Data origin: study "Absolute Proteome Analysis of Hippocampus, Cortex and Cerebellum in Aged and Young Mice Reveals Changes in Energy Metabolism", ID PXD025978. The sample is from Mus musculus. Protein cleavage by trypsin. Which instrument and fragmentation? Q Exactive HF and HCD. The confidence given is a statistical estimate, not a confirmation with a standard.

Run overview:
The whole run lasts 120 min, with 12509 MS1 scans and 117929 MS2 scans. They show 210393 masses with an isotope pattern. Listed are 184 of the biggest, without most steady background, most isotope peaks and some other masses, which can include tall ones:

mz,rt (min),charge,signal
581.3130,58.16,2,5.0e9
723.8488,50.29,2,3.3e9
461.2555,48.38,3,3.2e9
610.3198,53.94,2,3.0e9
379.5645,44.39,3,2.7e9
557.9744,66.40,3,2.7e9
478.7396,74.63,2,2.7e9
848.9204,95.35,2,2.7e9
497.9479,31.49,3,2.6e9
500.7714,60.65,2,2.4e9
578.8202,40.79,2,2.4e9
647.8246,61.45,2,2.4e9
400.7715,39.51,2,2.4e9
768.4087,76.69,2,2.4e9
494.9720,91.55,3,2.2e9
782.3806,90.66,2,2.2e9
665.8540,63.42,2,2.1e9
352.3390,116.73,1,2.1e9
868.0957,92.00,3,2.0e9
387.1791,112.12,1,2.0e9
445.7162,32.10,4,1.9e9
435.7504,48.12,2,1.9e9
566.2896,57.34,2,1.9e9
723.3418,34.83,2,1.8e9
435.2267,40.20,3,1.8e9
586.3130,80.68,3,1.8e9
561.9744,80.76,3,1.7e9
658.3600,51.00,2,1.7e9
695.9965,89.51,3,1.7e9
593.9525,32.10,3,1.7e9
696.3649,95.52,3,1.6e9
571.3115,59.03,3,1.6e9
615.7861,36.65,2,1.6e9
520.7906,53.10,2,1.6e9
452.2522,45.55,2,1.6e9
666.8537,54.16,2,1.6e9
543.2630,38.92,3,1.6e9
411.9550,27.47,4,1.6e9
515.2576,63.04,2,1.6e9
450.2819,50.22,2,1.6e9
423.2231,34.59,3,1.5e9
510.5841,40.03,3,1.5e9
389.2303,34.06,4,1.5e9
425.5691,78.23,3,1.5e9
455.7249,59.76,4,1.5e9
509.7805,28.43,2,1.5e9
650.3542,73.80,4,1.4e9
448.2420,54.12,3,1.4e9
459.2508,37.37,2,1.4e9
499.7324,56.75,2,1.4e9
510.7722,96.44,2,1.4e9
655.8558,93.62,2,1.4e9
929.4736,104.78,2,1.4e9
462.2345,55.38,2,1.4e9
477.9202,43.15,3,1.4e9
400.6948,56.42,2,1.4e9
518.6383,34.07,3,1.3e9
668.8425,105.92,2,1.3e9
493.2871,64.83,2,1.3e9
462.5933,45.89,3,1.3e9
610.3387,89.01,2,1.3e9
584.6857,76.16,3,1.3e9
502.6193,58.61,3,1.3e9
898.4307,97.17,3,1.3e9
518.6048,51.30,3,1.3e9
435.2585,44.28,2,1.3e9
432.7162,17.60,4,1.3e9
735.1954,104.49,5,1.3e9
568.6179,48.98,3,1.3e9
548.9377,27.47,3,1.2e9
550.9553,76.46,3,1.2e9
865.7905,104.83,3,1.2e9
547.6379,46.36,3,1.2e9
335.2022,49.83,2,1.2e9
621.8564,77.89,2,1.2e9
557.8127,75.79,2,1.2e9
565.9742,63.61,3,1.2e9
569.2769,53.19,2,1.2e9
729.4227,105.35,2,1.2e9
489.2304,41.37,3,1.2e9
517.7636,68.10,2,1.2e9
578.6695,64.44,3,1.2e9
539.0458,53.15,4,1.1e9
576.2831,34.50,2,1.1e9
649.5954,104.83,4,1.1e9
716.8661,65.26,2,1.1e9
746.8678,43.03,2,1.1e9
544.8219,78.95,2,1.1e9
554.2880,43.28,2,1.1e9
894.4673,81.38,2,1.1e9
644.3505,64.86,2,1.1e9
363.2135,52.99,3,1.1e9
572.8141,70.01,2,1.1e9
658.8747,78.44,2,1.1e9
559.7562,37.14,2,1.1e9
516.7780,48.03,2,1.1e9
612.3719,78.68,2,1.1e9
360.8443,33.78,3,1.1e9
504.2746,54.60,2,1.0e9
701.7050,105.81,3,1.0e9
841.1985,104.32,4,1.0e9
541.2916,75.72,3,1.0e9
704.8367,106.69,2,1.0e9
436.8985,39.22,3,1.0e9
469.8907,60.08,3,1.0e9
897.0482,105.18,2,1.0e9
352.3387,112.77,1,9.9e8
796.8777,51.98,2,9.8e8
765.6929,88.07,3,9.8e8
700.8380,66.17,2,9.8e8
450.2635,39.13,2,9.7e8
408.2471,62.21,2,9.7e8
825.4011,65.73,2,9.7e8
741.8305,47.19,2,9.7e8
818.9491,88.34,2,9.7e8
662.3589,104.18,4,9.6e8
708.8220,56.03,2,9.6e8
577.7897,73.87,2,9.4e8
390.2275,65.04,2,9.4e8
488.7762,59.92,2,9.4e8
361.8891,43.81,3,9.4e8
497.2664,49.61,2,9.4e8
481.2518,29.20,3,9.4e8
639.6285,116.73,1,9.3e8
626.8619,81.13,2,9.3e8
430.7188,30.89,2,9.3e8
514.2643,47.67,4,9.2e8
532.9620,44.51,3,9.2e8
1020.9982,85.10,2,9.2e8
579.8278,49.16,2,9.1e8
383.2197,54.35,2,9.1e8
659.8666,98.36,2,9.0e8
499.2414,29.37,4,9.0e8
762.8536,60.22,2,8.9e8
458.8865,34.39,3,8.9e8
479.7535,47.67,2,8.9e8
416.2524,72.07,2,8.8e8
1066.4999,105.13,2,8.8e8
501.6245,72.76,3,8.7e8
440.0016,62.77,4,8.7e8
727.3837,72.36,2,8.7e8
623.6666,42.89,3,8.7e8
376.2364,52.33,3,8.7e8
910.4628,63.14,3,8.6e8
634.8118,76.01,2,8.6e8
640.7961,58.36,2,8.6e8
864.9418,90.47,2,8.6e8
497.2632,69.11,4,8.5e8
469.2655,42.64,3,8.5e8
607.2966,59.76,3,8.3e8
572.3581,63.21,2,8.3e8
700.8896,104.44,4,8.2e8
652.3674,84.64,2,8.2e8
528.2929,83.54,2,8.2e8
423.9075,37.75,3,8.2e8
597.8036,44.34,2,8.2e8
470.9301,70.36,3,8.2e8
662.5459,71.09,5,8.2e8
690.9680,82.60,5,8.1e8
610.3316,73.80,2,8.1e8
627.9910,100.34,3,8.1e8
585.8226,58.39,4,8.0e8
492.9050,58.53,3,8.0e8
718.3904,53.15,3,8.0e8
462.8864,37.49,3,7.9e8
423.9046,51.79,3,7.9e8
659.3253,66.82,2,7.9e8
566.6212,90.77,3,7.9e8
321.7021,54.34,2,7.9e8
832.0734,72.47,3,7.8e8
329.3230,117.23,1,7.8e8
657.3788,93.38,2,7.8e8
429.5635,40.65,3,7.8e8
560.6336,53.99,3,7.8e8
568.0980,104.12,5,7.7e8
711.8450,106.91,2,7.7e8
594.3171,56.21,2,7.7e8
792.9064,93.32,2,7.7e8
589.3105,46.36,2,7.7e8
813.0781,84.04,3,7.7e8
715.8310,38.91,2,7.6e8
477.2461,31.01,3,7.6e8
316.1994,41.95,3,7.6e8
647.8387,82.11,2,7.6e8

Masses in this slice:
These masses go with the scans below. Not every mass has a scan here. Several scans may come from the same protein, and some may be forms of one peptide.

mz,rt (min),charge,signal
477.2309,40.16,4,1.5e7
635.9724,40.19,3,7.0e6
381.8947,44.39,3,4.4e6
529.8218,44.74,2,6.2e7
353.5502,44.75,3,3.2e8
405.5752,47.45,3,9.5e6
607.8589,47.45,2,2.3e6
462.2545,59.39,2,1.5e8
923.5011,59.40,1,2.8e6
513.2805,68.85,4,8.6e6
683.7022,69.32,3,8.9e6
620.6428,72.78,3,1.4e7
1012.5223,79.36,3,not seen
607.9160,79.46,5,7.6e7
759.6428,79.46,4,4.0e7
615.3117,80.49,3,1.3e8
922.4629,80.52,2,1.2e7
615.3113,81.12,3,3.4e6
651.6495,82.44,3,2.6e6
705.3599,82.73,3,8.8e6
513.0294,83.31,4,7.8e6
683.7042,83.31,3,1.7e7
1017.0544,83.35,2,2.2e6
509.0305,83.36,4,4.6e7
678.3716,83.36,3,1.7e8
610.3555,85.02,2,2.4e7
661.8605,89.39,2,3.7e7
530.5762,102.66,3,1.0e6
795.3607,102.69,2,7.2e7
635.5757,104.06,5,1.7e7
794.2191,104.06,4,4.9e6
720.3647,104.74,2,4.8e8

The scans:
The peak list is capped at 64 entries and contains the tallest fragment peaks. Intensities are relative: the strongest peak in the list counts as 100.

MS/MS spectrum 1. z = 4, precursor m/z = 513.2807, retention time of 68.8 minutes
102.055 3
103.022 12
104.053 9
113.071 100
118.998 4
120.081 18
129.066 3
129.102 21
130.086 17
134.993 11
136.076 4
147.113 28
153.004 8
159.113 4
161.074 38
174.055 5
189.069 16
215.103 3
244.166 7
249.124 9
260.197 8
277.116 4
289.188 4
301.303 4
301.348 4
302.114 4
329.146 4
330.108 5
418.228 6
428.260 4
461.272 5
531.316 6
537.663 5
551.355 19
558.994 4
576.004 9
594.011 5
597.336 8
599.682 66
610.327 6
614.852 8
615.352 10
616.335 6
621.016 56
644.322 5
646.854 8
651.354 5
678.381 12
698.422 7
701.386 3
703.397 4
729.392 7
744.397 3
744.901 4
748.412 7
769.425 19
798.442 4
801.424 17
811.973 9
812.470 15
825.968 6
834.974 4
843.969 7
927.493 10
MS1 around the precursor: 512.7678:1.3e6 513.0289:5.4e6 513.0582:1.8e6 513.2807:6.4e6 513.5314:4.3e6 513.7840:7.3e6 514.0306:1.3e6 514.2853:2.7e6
Fragment matches:
immonium M 104.053
y1-H2O+ 129.102
y1-NH3+ 130.086
y1+ 147.113
a2+ 161.074
b2+ 189.069
y2+ 260.197
y4+ 461.272
y14+++ 558.994
y15+++ 597.336
y11-CH4SO++ 614.852
y11-CH4SO++ 13C 615.352
y16+++ 621.016
b6+ 644.322
y11++ 646.854
y12++ 703.397
Plausible peptides:
- GMADRIISM[+15.9949]RTQLVSNLK as its M+1 isotope	probable
From: Aspartate aminotransferase, mitochondrial (Got2, P05202)

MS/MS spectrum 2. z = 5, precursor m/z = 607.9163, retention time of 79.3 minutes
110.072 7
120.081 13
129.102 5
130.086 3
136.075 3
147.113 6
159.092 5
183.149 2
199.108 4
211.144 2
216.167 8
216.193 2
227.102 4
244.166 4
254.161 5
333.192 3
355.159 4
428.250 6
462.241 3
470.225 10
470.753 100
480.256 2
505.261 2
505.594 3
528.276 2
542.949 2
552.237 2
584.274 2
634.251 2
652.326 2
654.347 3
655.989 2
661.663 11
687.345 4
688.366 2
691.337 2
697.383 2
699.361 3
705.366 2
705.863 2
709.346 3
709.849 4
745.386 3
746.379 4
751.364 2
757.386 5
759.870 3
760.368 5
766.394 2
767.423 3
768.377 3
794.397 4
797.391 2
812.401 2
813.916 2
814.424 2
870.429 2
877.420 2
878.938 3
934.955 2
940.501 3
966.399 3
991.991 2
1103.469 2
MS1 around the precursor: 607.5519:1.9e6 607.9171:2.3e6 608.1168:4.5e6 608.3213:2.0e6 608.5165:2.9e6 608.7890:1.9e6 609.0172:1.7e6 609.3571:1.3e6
Fragment matches:
immonium H 110.072
y1-H2O+ 129.102
y1-NH3+ 130.086
y1+ 147.113
immonium W 159.092
a2+ 183.149
int PT 199.108
b2+ 211.144
int PE 227.102
int PR 254.161
y2+ 333.192
int PEQ 355.159
int QSVL 428.250
y7-NH3++ 462.241
int PTGVD 470.225
y7++ 470.753
int PRPE 480.256
y8++ 528.276
b15+++ 542.949
b6+ 654.347
y5+ 687.345
b13++ 688.366
b20+++ 699.361
y12++ 705.366
y12++ 13C 705.863
b7+ 767.423
int PRPEQW 794.397
b15++ 813.916
b15++ 13C 814.424
y7+ 940.501
Plausible peptides:
- IPEQSVLLLHACAHNPTGVDPRPEQWK	probable
From: Aspartate aminotransferase, mitochondrial (Got2, P05202)

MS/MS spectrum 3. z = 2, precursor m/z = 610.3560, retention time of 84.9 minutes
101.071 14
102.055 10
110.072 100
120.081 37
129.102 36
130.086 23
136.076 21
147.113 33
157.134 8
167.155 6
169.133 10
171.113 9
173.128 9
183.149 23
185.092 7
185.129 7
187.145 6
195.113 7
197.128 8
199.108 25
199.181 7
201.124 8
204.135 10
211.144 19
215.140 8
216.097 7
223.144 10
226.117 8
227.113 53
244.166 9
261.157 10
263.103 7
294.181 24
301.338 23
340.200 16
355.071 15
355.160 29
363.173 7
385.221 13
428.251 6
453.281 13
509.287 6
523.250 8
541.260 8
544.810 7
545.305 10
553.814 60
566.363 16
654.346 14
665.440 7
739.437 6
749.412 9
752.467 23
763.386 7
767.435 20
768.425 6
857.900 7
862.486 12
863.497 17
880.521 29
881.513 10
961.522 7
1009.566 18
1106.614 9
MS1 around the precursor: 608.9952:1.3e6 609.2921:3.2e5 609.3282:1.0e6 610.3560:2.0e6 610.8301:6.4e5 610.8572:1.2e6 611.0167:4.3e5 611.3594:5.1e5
Against scan 2, this peptide measures about 1815.85 Da lighter. Recurring here: scan 2's b2+, b6+ and b7+.
Fragment matches:
immonium Q 101.071
immonium E 102.055
immonium H 110.072
a2+ 183.149
b2+ 211.144
int QS 216.097
y2+ 227.113
y3+ 340.200
int PEQ 355.160
int QSVL 428.251
y4+ 453.281
int PEQSV 541.260
y10-H2O++ 544.810
y10-NH3++ 545.305
y10++ 553.814
y5+ 566.363
b6+ 654.346
y6+ 665.440
a7+ 739.437
b7-H2O+ 749.412
y7+ 752.467
b7+ 767.435
b8-H2O+ 862.486
b8-NH3+ 863.497
b8+ 880.521
y9+ 1009.566
y10+ 1106.614
Plausible peptides:
- IPEQSVLLLHA	confident
From: Aspartate aminotransferase, mitochondrial (Got2, P05202)

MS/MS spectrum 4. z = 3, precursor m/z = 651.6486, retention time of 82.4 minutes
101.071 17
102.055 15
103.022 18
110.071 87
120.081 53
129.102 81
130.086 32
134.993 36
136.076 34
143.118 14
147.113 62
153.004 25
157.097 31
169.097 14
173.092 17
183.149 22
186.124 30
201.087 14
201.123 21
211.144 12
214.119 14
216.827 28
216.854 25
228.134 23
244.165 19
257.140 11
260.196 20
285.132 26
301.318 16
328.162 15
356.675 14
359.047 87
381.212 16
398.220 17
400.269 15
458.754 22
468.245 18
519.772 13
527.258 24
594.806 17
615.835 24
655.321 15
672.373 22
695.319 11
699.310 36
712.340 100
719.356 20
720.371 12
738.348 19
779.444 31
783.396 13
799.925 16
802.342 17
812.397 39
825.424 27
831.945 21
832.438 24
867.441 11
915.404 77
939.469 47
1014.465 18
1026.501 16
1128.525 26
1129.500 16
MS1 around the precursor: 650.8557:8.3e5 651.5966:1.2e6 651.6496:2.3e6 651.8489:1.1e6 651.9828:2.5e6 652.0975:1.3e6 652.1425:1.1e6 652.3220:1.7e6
Fragment matches:
immonium Q 101.071
immonium E 102.055
immonium H 110.071
immonium F 120.081
y1-H2O+ 129.102
y1-NH3+ 130.086
immonium Y 136.076
y1+ 147.113
int NV-CO 186.124
y2-NH3+ 201.123
int NV 214.119
int IN 228.134
a2+ 257.140
b2+ 285.132
b5++ 328.162
b6++ 356.675
y3+ 381.212
b3+ 398.220
y4+ 468.245
b9++ 519.772
b4+ 527.258
b5+ 655.321
b6-NH3+ 695.319
y6+ 699.310
b6+ 712.340
y7+ 812.397
b7+ 825.424
y8+ 915.404
b8+ 939.469
y9+ 1014.465
y10+ 1128.525
Plausible peptides:
- HFIEQGINVCLCQSYAK	confident
From: Aspartate aminotransferase, mitochondrial (Got2, P05202)

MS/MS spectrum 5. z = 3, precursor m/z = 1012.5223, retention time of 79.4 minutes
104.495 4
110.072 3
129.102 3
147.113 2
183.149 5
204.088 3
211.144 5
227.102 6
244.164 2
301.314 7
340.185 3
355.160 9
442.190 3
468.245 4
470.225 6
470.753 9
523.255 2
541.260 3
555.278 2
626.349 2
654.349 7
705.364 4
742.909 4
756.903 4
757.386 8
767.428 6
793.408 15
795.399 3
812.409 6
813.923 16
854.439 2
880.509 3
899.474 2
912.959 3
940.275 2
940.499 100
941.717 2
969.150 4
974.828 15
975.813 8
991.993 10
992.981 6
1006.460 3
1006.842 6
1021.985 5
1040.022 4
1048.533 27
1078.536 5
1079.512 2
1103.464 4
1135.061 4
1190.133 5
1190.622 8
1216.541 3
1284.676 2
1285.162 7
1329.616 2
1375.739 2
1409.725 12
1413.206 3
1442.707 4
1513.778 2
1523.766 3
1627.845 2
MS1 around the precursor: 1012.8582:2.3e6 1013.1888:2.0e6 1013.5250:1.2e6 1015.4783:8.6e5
Same neutral mass as scan 2, in a different charge state and at about the same time. Recurring here: scan 2's b2+, b6+, b7+, b15++, y1+, y7+, y7++ and y12++.
Fragment matches:
immonium H 110.072
y1-H2O+ 129.102
y1+ 147.113
a2+ 183.149
b2+ 211.144
int PE 227.102
b3+ 340.185
int PEQ 355.160
int PEQS 442.190
b4+ 468.245
int PTGVD 470.225
y7++ 470.753
int PEQSV 541.260
b5+ 555.278
a6+ 626.349
b6+ 654.349
y12++ 705.364
b14++ 756.903
b7+ 767.428
b15++ 813.923
b8+ 880.509
y7+ 940.499
y26+++ 974.828
prec-NH3+++ 1006.842
y18++ 1021.985
b20-NH3++ 1040.022
b20++ 1048.533
y19++ 1078.536
y20++ 1135.061
y23++ 1284.676
b13+ 1375.739
y12+ 1409.725
y25++ 1413.206
y13+ 1523.766
Plausible peptides:
- IPEQSVLLLHACAHNPTGVDPRPEQWK	confident
From: Aspartate aminotransferase, mitochondrial (Got2, P05202)

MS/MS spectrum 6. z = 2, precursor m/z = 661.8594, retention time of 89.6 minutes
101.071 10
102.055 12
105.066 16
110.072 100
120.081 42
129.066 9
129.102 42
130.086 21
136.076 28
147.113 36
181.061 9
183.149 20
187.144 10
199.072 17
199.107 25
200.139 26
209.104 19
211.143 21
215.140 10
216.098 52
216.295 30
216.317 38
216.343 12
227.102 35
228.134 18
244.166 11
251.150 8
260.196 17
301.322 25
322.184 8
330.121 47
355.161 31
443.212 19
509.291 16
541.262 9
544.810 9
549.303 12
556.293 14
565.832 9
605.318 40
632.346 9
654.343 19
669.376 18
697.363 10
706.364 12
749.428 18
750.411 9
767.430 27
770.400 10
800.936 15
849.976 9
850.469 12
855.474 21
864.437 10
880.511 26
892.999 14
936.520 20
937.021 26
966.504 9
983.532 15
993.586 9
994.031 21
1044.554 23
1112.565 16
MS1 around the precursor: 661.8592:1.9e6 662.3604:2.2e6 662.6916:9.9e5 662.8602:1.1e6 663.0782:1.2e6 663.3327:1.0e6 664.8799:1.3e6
Against scan 3, this peptide measures about 103.01 Da heavier. Shared peaks include scan 3's b2+, b6+, b7+ and b8+. Moved by the same mass: scan 3's y2+ to 330.121 (y3+ here), y3+ to 443.212 (y4+ here), y4+ to 556.293 (y5+ here), y5+ to 669.376 (y6+ here), y7+ to 855.474 (y8+ here).
Fragment matches:
immonium Q 101.071
immonium E 102.055
immonium H 110.072
a2+ 183.149
b2+ 211.143
y3+ 330.121
int PEQ 355.161
y4+ 443.212
int PEQSV 541.262
y5+ 556.293
b10++ 565.832
y11++ 605.318
b6+ 654.343
y6+ 669.376
b7-H2O+ 749.428
b7-NH3+ 750.411
b7+ 767.430
y8+ 855.474
b8+ 880.511
y9-NH3+ 966.504
y9+ 983.532
b9+ 993.586
y10+ 1112.565
Plausible peptides:
- IPEQSVLLLHAC	confident
From: Aspartate aminotransferase, mitochondrial (Got2, P05202)

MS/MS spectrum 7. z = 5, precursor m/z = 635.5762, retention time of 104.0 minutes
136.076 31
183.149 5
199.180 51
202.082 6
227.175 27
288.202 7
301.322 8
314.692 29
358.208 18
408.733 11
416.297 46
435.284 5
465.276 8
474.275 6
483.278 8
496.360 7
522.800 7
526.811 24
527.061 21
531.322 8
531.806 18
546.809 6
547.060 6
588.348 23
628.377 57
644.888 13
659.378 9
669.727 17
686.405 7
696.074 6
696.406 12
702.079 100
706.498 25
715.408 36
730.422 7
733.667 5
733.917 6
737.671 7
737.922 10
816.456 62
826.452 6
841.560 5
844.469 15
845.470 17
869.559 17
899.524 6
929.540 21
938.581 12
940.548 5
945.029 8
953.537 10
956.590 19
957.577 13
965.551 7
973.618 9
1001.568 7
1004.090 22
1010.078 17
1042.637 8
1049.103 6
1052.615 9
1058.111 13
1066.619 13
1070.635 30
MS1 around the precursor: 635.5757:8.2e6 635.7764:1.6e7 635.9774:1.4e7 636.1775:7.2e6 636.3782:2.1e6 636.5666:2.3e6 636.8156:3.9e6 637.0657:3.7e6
Fragment matches:
immonium Y 136.076
a2+ 199.180
int SN 202.082
b2+ 227.175
b5-H2O++ 288.202
y5++ 314.692
y6++ 358.208
y7++ 408.733
y3+ 416.297
b7++ 435.284
y8++ 465.276
b4+ 496.360
b9-H2O++ 526.811
y4+ 531.322
y5+ 628.377
y19+++ 669.727
y20+++ 702.079
b6+ 706.498
y6+ 715.408
b13-NH3++ 737.922
y7+ 816.456
a7+ 841.560
b7+ 869.559
y8+ 929.540
b8-H2O+ 938.581
b8+ 956.590
y19++ 1004.090
a9+ 1042.637
y20++ 1052.615
b20-NH3++ 1058.111
b20++ 1066.619
b9+ 1070.635
Plausible peptides:
- ILIRPLYSNPPLNGARIAATILTSPDLRK	confident
From: Aspartate aminotransferase, mitochondrial (Got2, P05202)

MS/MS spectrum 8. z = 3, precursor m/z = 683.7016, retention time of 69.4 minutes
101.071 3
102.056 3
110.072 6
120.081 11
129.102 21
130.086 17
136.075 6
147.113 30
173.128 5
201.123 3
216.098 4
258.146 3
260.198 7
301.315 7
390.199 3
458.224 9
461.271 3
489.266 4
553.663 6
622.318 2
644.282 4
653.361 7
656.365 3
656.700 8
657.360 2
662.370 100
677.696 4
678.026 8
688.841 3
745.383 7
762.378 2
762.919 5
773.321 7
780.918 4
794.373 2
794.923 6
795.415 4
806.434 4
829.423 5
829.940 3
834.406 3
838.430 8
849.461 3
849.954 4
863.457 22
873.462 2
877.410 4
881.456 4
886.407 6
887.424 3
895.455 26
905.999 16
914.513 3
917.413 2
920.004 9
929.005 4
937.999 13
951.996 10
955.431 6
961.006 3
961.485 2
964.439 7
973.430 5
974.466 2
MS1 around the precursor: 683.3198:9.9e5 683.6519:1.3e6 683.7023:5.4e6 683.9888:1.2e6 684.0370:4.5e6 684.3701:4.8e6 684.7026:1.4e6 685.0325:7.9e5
Fragment matches:
immonium Q 101.071
y1-H2O+ 129.102
y1-NH3+ 130.086
y1+ 147.113
y2+ 260.198
y4+ 461.271
prec-CH4SO+++ 662.370
prec-H2O+++ 677.696
prec-NH3+++ 678.026
b12++ 688.841
b13++ 745.383
b14++ 794.923
b15-H2O++ 829.423
b15++ 838.430
b16++ 895.455
b17++ 951.996
Plausible peptides:
- GMADRIISM[+15.9949]RTQLVSNLK	possible
- GM[+15.9949]ADRIISMRTQLVSNLK	possible
Same sequence; the site is what is uncertain.
From: Aspartate aminotransferase, mitochondrial (Got2, P05202)

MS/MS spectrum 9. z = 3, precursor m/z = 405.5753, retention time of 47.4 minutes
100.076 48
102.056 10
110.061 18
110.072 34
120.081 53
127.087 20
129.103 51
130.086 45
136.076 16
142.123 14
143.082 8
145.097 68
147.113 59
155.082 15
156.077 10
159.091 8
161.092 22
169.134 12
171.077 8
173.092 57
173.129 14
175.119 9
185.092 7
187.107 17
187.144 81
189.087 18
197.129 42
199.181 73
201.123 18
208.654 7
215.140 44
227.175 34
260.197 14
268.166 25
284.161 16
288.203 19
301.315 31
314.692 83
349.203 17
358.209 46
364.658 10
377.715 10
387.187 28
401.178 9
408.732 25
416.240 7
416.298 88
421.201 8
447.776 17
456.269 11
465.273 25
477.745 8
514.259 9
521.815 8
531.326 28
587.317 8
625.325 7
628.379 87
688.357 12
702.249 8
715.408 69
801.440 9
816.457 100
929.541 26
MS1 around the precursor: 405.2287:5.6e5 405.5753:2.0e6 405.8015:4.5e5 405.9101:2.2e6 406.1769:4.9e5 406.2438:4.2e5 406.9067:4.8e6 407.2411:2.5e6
Compared with scan 7, the neutral mass is about 1959.14 Da lighter. Shared peaks include scan 7's y5+, y5++, y6+, y6++, y7+, y7++, y8+ and y8++.
Fragment matches:
y1-H2O+ 129.103
y1-NH3+ 130.086
a2+ 145.097
y1+ 147.113
b2-H2O+ 155.082
int TS-CO 161.092
int TS-H2O 171.077
b2+ 173.092
int SP 185.092
int TI-CO 187.144
int TS 189.087
int TI-H2O 197.129
int IL-CO 199.181
y3++ 208.654
int TI 215.140
int IL 227.175
b3-H2O+ 268.166
y5++ 314.692
y6-H2O++ 349.203
y6++ 358.209
y7++ 408.732
y3+ 416.298
y8-H2O++ 456.269
y8++ 465.273
y9++ 521.815
y4+ 531.326
y5+ 628.379
y6+ 715.408
y7+ 816.457
y8+ 929.541
Plausible peptides:
- ATILTSPDLRK	confident
From: Aspartate aminotransferase, mitochondrial (Got2, P05202)

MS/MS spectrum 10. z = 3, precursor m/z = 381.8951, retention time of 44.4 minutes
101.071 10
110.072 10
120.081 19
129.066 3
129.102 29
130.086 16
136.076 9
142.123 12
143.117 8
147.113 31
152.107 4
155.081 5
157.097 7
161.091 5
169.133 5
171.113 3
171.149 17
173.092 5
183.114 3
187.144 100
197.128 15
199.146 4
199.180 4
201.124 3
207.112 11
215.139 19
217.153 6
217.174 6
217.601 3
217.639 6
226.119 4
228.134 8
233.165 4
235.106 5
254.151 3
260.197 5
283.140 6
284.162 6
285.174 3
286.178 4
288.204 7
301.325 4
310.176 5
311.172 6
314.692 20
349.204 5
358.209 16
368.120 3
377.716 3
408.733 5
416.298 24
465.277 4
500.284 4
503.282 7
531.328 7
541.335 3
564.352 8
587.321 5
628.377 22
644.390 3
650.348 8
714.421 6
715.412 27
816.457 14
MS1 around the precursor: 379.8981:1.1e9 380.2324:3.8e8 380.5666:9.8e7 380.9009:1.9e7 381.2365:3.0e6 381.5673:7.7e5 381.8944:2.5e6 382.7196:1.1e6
Against scan 9, this peptide measures about 71.04 Da lighter. Shared peaks include that scan's y4+, y5+, y5++, y6+, y6++, y7+, y7++ and y8++.
Fragment matches:
y1-H2O+ 129.102
y1-NH3+ 130.086
y1+ 147.113
a2+ 187.144
b2-H2O+ 197.128
b2+ 215.139
y5++ 314.692
y6-H2O++ 349.204
y6++ 358.209
y7++ 408.733
y3+ 416.298
y8++ 465.277
y4+ 531.328
y5+ 628.377
y6+ 715.412
y7+ 816.457
Plausible peptides:
- TILTSPDLRK	confident
From: Aspartate aminotransferase, mitochondrial (Got2, P05202)

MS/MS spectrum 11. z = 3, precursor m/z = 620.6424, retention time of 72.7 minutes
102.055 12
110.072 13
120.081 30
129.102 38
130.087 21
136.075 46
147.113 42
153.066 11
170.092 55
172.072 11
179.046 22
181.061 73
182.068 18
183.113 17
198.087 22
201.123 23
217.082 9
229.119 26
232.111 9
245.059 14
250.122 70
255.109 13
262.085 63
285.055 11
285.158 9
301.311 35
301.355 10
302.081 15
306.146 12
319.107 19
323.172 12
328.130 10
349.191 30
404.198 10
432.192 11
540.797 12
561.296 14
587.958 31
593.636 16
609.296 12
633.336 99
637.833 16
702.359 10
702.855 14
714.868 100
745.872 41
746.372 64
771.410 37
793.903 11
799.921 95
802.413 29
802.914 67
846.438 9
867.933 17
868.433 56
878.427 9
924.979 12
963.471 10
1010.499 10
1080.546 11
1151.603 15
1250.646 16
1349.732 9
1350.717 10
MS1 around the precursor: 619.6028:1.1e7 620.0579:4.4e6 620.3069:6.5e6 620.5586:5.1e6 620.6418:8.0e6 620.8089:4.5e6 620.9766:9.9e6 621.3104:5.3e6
Fragment matches:
immonium E 102.055
immonium F 120.081
y1-H2O+ 129.102
y1-NH3+ 130.087
immonium Y 136.075
y1+ 147.113
int TV-H2O 183.113
b2-CH4SO+ 198.087
int TV 201.123
y2-H2O+ 232.111
b2-NH3+ 245.059
y2+ 250.122
b3-CH4SO+ 255.109
b2+ 262.085
b3-NH3+ 302.081
b3+ 319.107
y3+ 349.191
a4+ 404.198
b4+ 432.192
y12++ 633.336
y13++ 714.868
y14++ 771.410
y15++ 799.921
Plausible peptides:
- NM[+15.9949]GLYGERVGAFTVVCK	probable
From: Aspartate aminotransferase, mitochondrial (Got2, P05202)

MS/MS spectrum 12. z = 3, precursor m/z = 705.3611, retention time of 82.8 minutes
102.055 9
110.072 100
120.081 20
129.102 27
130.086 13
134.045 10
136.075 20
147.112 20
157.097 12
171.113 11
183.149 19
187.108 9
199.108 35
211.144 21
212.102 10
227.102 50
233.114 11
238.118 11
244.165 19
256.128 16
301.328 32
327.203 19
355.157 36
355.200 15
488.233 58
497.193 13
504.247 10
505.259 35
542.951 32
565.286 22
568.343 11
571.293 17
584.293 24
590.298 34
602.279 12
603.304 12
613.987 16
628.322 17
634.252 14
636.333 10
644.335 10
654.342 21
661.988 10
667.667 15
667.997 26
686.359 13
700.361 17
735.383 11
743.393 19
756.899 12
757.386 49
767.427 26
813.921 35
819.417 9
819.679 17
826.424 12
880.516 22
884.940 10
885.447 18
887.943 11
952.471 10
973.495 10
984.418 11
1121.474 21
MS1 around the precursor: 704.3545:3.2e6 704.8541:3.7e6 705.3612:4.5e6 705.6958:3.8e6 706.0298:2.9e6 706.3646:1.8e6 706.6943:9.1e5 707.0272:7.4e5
Relative to scan 6, this peptide measures about 791.36 Da heavier. Shared peaks include that scan's b2+, b6+, b7+ and b8+. Moved by the same mass: scan 6's y3+ to 1121.474 (y11+ here).
Fragment matches:
immonium E 102.055
immonium H 110.072
y1+ 134.045
a2+ 183.149
b2+ 211.144
y2+ 233.114
int PTG-H2O 238.118
int PTG 256.128
int PEQ 355.157
int PTGV 355.200
y5+ 488.233
y6+ 602.279
b6-H2O+ 636.333
b12-NH3++ 644.335
b6+ 654.342
y19+++ 667.667
y19+++ 13C 667.997
b14++ 756.899
b7+ 767.427
b15++ 813.921
b8+ 880.516
y17++ 887.943
y18++ 952.471
y10+ 984.418
y11+ 1121.474
Plausible peptides:
- IPEQSVLLLHACAHNPTGVD	confident
From: Aspartate aminotransferase, mitochondrial (Got2, P05202)

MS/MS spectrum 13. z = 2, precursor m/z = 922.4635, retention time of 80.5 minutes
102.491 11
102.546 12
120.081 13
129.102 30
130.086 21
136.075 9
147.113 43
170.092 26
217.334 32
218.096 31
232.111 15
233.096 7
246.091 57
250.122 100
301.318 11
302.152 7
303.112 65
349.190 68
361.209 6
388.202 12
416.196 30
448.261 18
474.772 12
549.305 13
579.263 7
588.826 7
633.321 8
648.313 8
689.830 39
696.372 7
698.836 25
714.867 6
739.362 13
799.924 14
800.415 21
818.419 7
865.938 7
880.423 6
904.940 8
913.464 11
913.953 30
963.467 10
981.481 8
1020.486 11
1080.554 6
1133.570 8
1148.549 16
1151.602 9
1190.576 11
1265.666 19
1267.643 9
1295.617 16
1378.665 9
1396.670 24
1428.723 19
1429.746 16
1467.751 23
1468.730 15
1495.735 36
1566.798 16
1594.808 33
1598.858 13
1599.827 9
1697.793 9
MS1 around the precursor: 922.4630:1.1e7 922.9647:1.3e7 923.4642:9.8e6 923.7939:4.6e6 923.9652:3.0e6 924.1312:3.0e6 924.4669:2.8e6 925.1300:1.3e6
Against scan 11, the neutral mass is about 15.99 Da lighter. Shared peaks include that scan's y1+, y2+, y3+, y13++ and y15++. Moved by the same mass: that scan's b2+ to 246.091, b3+ to 303.112, b4+ to 416.196.
Fragment matches:
immonium F 120.081
y1-H2O+ 129.102
y1-NH3+ 130.086
immonium Y 136.075
y1+ 147.113
a2+ 218.096
y2-H2O+ 232.111
y2-NH3+ 233.096
b2+ 246.091
y2+ 250.122
int MGL 302.152
b3+ 303.112
y3+ 349.190
a4+ 388.202
b4+ 416.196
y4+ 448.261
y5+ 549.305
b5+ 579.263
b12++ 648.313
b13-H2O++ 689.830
y6+ 696.372
b13++ 698.836
y13++ 714.867
b14-H2O++ 739.362
y15++ 799.924
prec-H2O++ 913.464
prec-NH3++ 913.953
b9+ 1020.486
b11+ 1148.549
y12+ 1265.666
b12+ 1295.617
b13-H2O+ 1378.665
b13+ 1396.670
y13+ 1428.723
b14+ 1495.735
a15+ 1566.798
b15+ 1594.808
Plausible peptides:
- NMGLYGERVGAFTVVCK	confident
From: Aspartate aminotransferase, mitochondrial (Got2, P05202)

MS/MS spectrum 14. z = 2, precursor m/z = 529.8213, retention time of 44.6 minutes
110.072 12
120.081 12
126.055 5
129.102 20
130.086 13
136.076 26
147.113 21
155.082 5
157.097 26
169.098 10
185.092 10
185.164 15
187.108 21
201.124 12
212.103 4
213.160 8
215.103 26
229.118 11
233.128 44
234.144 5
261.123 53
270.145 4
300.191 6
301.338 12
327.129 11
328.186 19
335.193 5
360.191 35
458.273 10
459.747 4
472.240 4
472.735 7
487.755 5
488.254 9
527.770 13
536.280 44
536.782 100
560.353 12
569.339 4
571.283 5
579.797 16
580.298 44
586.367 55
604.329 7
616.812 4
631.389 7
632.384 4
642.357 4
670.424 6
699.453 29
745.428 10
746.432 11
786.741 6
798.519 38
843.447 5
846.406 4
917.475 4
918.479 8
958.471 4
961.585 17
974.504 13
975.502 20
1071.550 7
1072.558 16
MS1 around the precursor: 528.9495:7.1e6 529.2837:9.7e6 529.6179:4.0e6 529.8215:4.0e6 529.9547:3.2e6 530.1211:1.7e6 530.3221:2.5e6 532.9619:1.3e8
Fragment matches:
y1-H2O+ 129.102
y1-NH3+ 130.086
immonium Y 136.076
y1+ 147.113
a2+ 233.128
b2+ 261.123
b3+ 360.191
y5-NH3+ 569.339
y5+ 586.367
y6+ 699.453
y7+ 798.519
y8+ 961.585
Plausible peptides:
- PYVLPSVRK	confident
From: Aspartate aminotransferase, mitochondrial (Got2, P05202)

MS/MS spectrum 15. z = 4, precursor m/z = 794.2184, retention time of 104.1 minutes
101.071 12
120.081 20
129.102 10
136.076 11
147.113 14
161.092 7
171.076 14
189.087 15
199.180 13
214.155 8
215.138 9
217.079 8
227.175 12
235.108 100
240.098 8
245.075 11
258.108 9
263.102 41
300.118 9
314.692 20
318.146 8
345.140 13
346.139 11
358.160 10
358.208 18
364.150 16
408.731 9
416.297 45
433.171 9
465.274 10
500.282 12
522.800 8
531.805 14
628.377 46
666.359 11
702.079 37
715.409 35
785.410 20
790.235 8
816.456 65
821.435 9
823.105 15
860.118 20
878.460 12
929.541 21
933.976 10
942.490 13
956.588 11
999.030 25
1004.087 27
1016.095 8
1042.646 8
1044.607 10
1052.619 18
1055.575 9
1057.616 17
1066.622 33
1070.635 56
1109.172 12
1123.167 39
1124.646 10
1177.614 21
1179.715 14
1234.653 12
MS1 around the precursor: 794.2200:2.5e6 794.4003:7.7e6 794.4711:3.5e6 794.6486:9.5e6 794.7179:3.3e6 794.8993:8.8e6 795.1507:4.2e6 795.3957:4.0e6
The same neutral mass as scan 7, in a different charge state and at about the same time. Recurring here: that scan's y6++, y7+, y7++, y8+, y8++, y19++, y20++ and y20+++.
Fragment matches:
y1-H2O+ 129.102
immonium Y 136.076
y1+ 147.113
int TS-CO 161.092
int TS-H2O 171.076
int TS 189.087
a2+ 199.180
int TI 215.138
b2+ 227.175
int SPD 300.118
y5++ 314.692
y6++ 358.208
y7++ 408.731
y3+ 416.297
y8++ 465.274
y5+ 628.377
y20+++ 702.079
y6+ 715.409
y7+ 816.456
y8+ 929.541
b8+ 956.588
y19++ 1004.087
b19++ 1016.095
a9+ 1042.646
y20++ 1052.619
b20-H2O++ 1057.616
b20++ 1066.622
b9+ 1070.635
b21++ 1123.167
Plausible peptides:
- ILIRPLYSNPPLNGARIAATILTSPDLRK	probable
From: Aspartate aminotransferase, mitochondrial (Got2, P05202)

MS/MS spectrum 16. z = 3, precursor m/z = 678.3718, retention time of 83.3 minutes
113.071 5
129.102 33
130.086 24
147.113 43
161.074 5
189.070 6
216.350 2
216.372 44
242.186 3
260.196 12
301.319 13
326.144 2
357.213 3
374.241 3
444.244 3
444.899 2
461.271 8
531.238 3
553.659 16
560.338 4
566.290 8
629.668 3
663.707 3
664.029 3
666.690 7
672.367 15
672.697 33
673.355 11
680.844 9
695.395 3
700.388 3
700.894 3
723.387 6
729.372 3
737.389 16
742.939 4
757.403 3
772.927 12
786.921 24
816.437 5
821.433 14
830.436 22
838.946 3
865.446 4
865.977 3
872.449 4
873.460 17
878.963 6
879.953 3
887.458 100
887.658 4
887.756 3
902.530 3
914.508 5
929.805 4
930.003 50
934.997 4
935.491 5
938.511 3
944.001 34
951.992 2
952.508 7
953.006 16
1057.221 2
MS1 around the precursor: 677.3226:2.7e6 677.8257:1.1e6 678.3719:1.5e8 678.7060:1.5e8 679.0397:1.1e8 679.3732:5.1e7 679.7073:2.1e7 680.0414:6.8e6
Fragment matches:
y1-H2O+ 129.102
y1-NH3+ 130.086
y1+ 147.113
a2+ 161.074
b2+ 189.070
y2-H2O+ 242.186
y2+ 260.196
y3-NH3+ 357.213
y3+ 374.241
y4-NH3+ 444.244
y4+ 461.271
b5+ 531.238
y5+ 560.338
b10++ 566.290
prec-H2O+++ 672.367
prec-NH3+++ 672.697
b12++ 680.844
y12++ 695.395
b13++ 737.389
y13-H2O++ 742.939
b7+ 757.403
b14++ 786.921
b15-H2O++ 821.433
b15++ 830.436
b16++ 887.458
y8+ 902.530
y16-NH3++ 914.508
b17-H2O++ 934.997
b17-NH3++ 935.491
b17++ 944.001
Plausible peptides:
- GMADRIISMRTQLVSNLK	confident
From: Aspartate aminotransferase, mitochondrial (Got2, P05202)

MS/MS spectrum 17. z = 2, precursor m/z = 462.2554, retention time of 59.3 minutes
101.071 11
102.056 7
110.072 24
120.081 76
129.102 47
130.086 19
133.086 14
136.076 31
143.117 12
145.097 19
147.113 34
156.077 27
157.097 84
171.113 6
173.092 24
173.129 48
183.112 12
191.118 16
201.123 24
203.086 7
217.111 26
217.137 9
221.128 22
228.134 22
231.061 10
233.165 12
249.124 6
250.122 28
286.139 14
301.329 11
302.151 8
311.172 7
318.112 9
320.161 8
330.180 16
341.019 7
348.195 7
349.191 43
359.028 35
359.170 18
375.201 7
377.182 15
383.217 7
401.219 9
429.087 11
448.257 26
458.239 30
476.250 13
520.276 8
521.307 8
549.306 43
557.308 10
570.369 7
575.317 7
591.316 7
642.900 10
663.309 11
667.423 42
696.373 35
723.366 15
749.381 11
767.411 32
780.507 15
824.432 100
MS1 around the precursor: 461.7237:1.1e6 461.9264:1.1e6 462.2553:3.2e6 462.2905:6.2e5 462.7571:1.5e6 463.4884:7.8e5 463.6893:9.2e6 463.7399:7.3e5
Against scan 13, this peptide measures about 920.42 Da lighter. The peaks in common include that scan's y1+, y2+, y3+, y4+, y5+ and y6+. Shifted by that mass: scan 13's b11+ to 228.134 (b3+ here), b12+ to 375.201 (b4+ here), b13+ to 476.250 (b5+ here), b14+ to 575.317 (b6+ here).
Fragment matches:
immonium F 120.081
a2+ 129.102
y1-NH3+ 130.086
y1+ 147.113
b2+ 157.097
int TV-CO 173.129
int TV-H2O 183.112
int TV 201.123
int VC 203.086
int FT-CO 221.128
b3+ 228.134
int FT 249.124
y2+ 250.122
int VVC 302.151
int AFT 320.161
y3+ 349.191
b4+ 375.201
int GAFT 377.182
y4+ 448.257
b5-H2O+ 458.239
b5+ 476.250
y5+ 549.306
b6-H2O+ 557.308
b6+ 575.317
y6+ 696.373
y7+ 767.411
y8+ 824.432
Plausible peptides:
- VGAFTVVCK	confident
From: Aspartate aminotransferase, mitochondrial (Got2, P05202)

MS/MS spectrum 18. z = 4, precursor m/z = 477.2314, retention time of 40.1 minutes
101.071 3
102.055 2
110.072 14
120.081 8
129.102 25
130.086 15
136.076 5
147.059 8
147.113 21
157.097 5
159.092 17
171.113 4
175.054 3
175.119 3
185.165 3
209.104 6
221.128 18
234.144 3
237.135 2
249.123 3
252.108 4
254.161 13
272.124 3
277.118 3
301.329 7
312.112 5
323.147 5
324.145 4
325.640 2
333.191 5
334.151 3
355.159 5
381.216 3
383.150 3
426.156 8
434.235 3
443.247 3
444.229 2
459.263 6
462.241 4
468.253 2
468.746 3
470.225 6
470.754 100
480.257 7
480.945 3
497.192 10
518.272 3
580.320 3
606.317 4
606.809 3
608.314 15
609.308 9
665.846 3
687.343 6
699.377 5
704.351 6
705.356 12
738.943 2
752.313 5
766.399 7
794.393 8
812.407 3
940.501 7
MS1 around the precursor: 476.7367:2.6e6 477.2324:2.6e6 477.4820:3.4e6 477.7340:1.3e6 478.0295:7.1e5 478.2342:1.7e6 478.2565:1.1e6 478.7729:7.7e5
Relative to scan 5, this peptide measures about 1129.65 Da lighter. Recurring here: that scan's y1+, y7+, y7++ and y12++.
Fragment matches:
immonium Q 101.071
immonium E 102.055
immonium H 110.072
y1-H2O+ 129.102
y1-NH3+ 130.086
a2+ 147.059
y1+ 147.113
int GV 157.097
immonium W 159.092
b2+ 175.054
int AH 209.104
int HN 252.108
int PR 254.161
int GVD 272.124
int CAH 312.112
int AHN 323.147
y2+ 333.191
int PEQ 355.159
b4+ 383.150
int CAHN 426.156
y3-NH3+ 444.229
y7-NH3++ 462.241
int VDPR 468.253
int PTGVD 470.225
y7++ 470.754
int PRPE 480.257
b5+ 497.192
y10++ 606.317
int PRPEQ 608.314
y5+ 687.343
y12++ 705.356
b8+ 752.313
int PRPEQW 794.393
y7+ 940.501
Plausible peptides:
- ACAHNPTGVDPRPEQWK	confident
From: Aspartate aminotransferase, mitochondrial (Got2, P05202)

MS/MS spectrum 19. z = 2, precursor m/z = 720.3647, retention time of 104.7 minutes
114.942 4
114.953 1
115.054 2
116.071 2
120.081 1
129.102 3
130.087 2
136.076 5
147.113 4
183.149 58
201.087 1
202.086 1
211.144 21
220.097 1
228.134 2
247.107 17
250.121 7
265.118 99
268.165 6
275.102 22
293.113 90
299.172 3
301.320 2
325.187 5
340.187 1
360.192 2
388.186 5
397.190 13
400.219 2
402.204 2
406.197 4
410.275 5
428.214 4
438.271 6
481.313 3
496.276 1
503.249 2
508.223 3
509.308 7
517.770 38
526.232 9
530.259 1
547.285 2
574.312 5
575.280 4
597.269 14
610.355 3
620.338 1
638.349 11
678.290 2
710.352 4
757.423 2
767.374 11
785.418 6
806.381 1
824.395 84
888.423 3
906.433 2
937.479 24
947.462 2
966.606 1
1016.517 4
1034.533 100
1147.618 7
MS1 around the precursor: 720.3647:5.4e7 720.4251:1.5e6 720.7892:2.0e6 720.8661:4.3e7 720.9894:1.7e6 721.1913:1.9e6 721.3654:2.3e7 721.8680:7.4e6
Fragment matches:
immonium F 120.081
y1-H2O+ 129.102
y1-NH3+ 130.087
immonium Y 136.076
y1+ 147.113
int LP-CO 183.149
int AE 201.087
int LP 211.144
int IGG 228.134
y2+ 250.121
a2+ 265.118
int PIG 268.165
b2-H2O+ 275.102
b2+ 293.113
int GGLA 299.172
int PIGG 325.187
b3-H2O+ 388.186
y3+ 397.190
b3+ 406.197
int PIGGL 438.271
b4+ 503.249
y4-H2O+ 508.223
int PIGGLA 509.308
y10++ 517.770
y4+ 526.232
y11++ 574.312
y5+ 597.269
y6+ 710.352
y7+ 767.374
y8-H2O+ 806.381
y8+ 824.395
y9+ 937.479
y10-H2O+ 1016.517
y10+ 1034.533
y11+ 1147.618
Plausible peptides:
- EYLPIGGLAEFCK	confident
From: Aspartate aminotransferase, mitochondrial (Got2, P05202)

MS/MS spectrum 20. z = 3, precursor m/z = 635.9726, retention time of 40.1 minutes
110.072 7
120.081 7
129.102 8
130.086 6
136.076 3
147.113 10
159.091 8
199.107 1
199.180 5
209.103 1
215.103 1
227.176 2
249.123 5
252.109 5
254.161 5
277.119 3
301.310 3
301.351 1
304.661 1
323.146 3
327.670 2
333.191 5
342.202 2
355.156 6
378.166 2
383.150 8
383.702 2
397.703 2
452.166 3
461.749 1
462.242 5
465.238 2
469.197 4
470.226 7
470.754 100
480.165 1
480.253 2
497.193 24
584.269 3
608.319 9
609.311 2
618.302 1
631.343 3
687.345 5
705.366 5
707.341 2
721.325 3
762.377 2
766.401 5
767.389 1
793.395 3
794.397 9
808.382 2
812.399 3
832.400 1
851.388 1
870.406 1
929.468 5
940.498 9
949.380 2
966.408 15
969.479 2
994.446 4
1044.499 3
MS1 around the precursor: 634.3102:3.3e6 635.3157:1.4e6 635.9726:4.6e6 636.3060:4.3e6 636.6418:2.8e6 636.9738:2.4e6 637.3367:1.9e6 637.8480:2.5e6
The same neutral mass as scan 18, in a different charge state and at about the same time. Shared peaks include that scan's b4+, b5+, y1+, y2+, y5+, y7+, y7++ and y12++.
Fragment matches:
immonium H 110.072
y1-H2O+ 129.102
y1-NH3+ 130.086
y1+ 147.113
immonium W 159.091
int PT 199.107
int AH 209.103
int VD 215.103
int HN 252.109
int PR 254.161
int AHN 323.146
y2+ 333.191
a4+ 355.156
b4+ 383.150
y7-H2O++ 461.749
y7-NH3++ 462.242
a5+ 469.197
int PTGVD 470.226
y7++ 470.754
b5-NH3+ 480.165
int PRPE 480.253
b5+ 497.193
int PRPEQ 608.319
y5+ 687.345
y12++ 705.366
y13++ 762.377
int PRPEQW 794.397
b9+ 851.388
y7+ 940.498
b10-NH3+ 949.380
b10+ 966.408
Plausible peptides:
- ACAHNPTGVDPRPEQWK	probable
From: Aspartate aminotransferase, mitochondrial (Got2, P05202)

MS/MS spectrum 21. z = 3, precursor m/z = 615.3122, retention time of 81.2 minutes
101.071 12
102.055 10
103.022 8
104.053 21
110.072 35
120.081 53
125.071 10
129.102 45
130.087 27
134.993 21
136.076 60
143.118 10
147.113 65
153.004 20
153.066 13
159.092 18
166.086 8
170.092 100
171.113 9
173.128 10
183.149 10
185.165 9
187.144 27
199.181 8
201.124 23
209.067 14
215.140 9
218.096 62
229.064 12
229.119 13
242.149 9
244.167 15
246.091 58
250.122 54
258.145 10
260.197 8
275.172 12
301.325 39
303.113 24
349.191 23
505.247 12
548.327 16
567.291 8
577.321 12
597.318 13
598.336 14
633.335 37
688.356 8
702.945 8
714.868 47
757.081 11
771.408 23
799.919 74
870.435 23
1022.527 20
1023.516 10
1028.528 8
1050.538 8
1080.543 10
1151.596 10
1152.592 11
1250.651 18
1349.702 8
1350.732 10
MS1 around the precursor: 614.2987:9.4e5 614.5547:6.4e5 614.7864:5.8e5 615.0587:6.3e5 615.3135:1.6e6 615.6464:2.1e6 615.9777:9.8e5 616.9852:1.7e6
The same neutral mass as scan 13, at another charge. The peaks in common include scan 13's b2+, b3+, y1+, y2+, y3+, y13++ and y15++.
Fragment matches:
immonium E 102.055
immonium M 104.053
immonium F 120.081
y1-H2O+ 129.102
y1-NH3+ 130.087
immonium Y 136.076
int GL-CO 143.118
y1+ 147.113
int GL 171.113
int TV-CO 173.128
int TV 201.124
a2+ 218.096
b2-NH3+ 229.064
b2+ 246.091
y2+ 250.122
b3+ 303.113
y3+ 349.191
y12++ 633.335
y13++ 714.868
y14++ 771.408
y15++ 799.919
Plausible peptides:
- NMGLYGERVGAFTVVCK	probable
From: Aspartate aminotransferase, mitochondrial (Got2, P05202)

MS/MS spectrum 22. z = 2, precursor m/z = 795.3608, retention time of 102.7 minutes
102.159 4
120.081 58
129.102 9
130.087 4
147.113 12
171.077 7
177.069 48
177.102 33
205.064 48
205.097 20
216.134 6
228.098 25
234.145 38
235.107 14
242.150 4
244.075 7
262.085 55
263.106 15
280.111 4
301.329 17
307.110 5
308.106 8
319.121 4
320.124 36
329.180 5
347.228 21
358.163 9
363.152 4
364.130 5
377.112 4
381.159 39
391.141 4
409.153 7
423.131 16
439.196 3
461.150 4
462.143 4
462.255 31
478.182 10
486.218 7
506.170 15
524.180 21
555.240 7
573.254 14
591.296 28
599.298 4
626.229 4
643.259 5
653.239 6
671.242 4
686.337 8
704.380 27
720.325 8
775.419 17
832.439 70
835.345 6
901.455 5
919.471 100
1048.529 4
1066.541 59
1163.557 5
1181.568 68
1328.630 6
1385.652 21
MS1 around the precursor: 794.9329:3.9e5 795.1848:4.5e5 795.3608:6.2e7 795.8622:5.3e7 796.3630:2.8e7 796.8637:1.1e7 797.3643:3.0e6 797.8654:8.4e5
Fragment matches:
immonium F 120.081
y1-H2O+ 129.102
y1-NH3+ 130.087
y1+ 147.113
a2+ 177.069
int GF-CO 177.102
b2+ 205.064
int GF 205.097
y2-H2O+ 216.134
y2+ 234.145
int FS 235.107
int GAL 242.150
b3-H2O+ 244.075
b3+ 262.085
int CGF 308.106
int GFD 320.124
int SGAL 329.180
y3+ 347.228
int LED 358.163
a4+ 381.159
b4-H2O+ 391.141
b4+ 409.153
int CGFD 423.131
y4+ 462.255
b5-H2O+ 506.170
b5+ 524.180
y5+ 591.296
b6-H2O+ 653.239
b6+ 671.242
y6+ 704.380
y7+ 775.419
y8+ 832.439
y9-H2O+ 901.455
y9+ 919.471
y10-H2O+ 1048.529
y10+ 1066.541
y11-H2O+ 1163.557
y11+ 1181.568
y12+ 1328.630
y13+ 1385.652
Plausible peptides:
- TCGFDFSGALEDISK	confident
From: Aspartate aminotransferase, mitochondrial (Got2, P05202)

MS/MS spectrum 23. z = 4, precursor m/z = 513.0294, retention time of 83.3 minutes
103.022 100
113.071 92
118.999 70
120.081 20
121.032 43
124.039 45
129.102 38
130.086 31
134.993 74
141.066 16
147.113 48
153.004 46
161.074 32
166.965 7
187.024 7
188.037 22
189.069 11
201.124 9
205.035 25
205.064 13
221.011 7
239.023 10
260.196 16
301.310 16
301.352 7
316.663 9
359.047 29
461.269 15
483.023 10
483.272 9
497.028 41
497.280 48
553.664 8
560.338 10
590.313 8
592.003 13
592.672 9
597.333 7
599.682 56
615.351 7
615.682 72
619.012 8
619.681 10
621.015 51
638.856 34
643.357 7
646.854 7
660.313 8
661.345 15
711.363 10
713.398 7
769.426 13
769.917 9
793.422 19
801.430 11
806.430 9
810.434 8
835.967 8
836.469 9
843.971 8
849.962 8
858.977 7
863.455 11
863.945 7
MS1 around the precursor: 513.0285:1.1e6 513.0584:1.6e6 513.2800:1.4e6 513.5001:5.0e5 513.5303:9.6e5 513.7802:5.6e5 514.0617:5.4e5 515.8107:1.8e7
Against scan 16, this peptide measures about 15.99 Da heavier. The peaks in common include that scan's y1+, y2+, y4+ and y5+. Shifted by that mass: that scan's b2+ to 205.064.
Fragment matches:
y1-H2O+ 129.102
y1-NH3+ 130.086
b2-CH4SO+ 141.066
y1+ 147.113
b2+ 205.064
y2+ 260.196
y4+ 461.269
prec-CH4SO++++ 497.028
prec-CH4SO++++ 13C 497.280
y14+++ 553.664
y5+ 560.338
y15+++ 592.003
y16+++ 615.682
y11++ 638.856
b6+ 660.313
Plausible peptides:
- GM[+15.9949]ADRIISMRTQLVSNLK	confident
From: Aspartate aminotransferase, mitochondrial (Got2, P05202)

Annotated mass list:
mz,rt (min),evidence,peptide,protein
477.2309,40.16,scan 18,ACAHNPTGVDPRPEQWK,Got2
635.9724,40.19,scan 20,ACAHNPTGVDPRPEQWK,Got2
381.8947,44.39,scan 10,TILTSPDLRK,Got2
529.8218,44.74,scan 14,PYVLPSVRK,Got2
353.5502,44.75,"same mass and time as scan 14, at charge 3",PYVLPSVRK,Got2
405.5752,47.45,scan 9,ATILTSPDLRK,Got2
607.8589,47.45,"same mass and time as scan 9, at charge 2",ATILTSPDLRK,Got2
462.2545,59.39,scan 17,VGAFTVVCK,Got2
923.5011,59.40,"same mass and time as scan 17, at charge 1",VGAFTVVCK,Got2
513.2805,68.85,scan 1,GMADRIISM[+15.9949]RTQLVSNLK as its M+1 isotope,Got2
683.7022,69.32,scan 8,GMADRIISM[+15.9949]RTQLVSNLK (site uncertain),Got2
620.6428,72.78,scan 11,NM[+15.9949]GLYGERVGAFTVVCK,Got2
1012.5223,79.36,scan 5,IPEQSVLLLHACAHNPTGVDPRPEQWK,Got2
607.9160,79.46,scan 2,IPEQSVLLLHACAHNPTGVDPRPEQWK,Got2
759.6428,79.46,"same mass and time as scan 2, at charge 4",IPEQSVLLLHACAHNPTGVDPRPEQWK,Got2
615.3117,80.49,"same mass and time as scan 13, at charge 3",NMGLYGERVGAFTVVCK,Got2
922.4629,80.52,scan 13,NMGLYGERVGAFTVVCK,Got2
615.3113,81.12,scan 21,NMGLYGERVGAFTVVCK,Got2
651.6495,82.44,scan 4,HFIEQGINVCLCQSYAK,Got2
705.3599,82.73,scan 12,IPEQSVLLLHACAHNPTGVD,Got2
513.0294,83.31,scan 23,GM[+15.9949]ADRIISMRTQLVSNLK,Got2
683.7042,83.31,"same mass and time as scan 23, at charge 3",GM[+15.9949]ADRIISMRTQLVSNLK,Got2
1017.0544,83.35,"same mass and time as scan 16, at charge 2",GMADRIISMRTQLVSNLK,Got2
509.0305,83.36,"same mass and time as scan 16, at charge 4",GMADRIISMRTQLVSNLK,Got2
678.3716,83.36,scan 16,GMADRIISMRTQLVSNLK,Got2
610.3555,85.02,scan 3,IPEQSVLLLHA,Got2
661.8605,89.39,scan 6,IPEQSVLLLHAC,Got2
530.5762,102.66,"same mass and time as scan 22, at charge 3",TCGFDFSGALEDISK,Got2
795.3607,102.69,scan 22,TCGFDFSGALEDISK,Got2
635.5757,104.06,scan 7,ILIRPLYSNPPLNGARIAATILTSPDLRK,Got2
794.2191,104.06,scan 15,ILIRPLYSNPPLNGARIAATILTSPDLRK,Got2
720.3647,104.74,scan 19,EYLPIGGLAEFCK,Got2

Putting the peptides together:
- Scans 1, 2, 3, 4, 5, 6, 7, 8, 9, 10, 11, 12, 13, 14, 15, 16, 17, 18, 19, 20, 21, 22 and 23: 15 peptides of Aspartate aminotransferase, mitochondrial (Got2, P05202). These scans cover residues 74-82, 95-107, 186-227, 263-296, 310-338 and 346-363 of its 430 residues.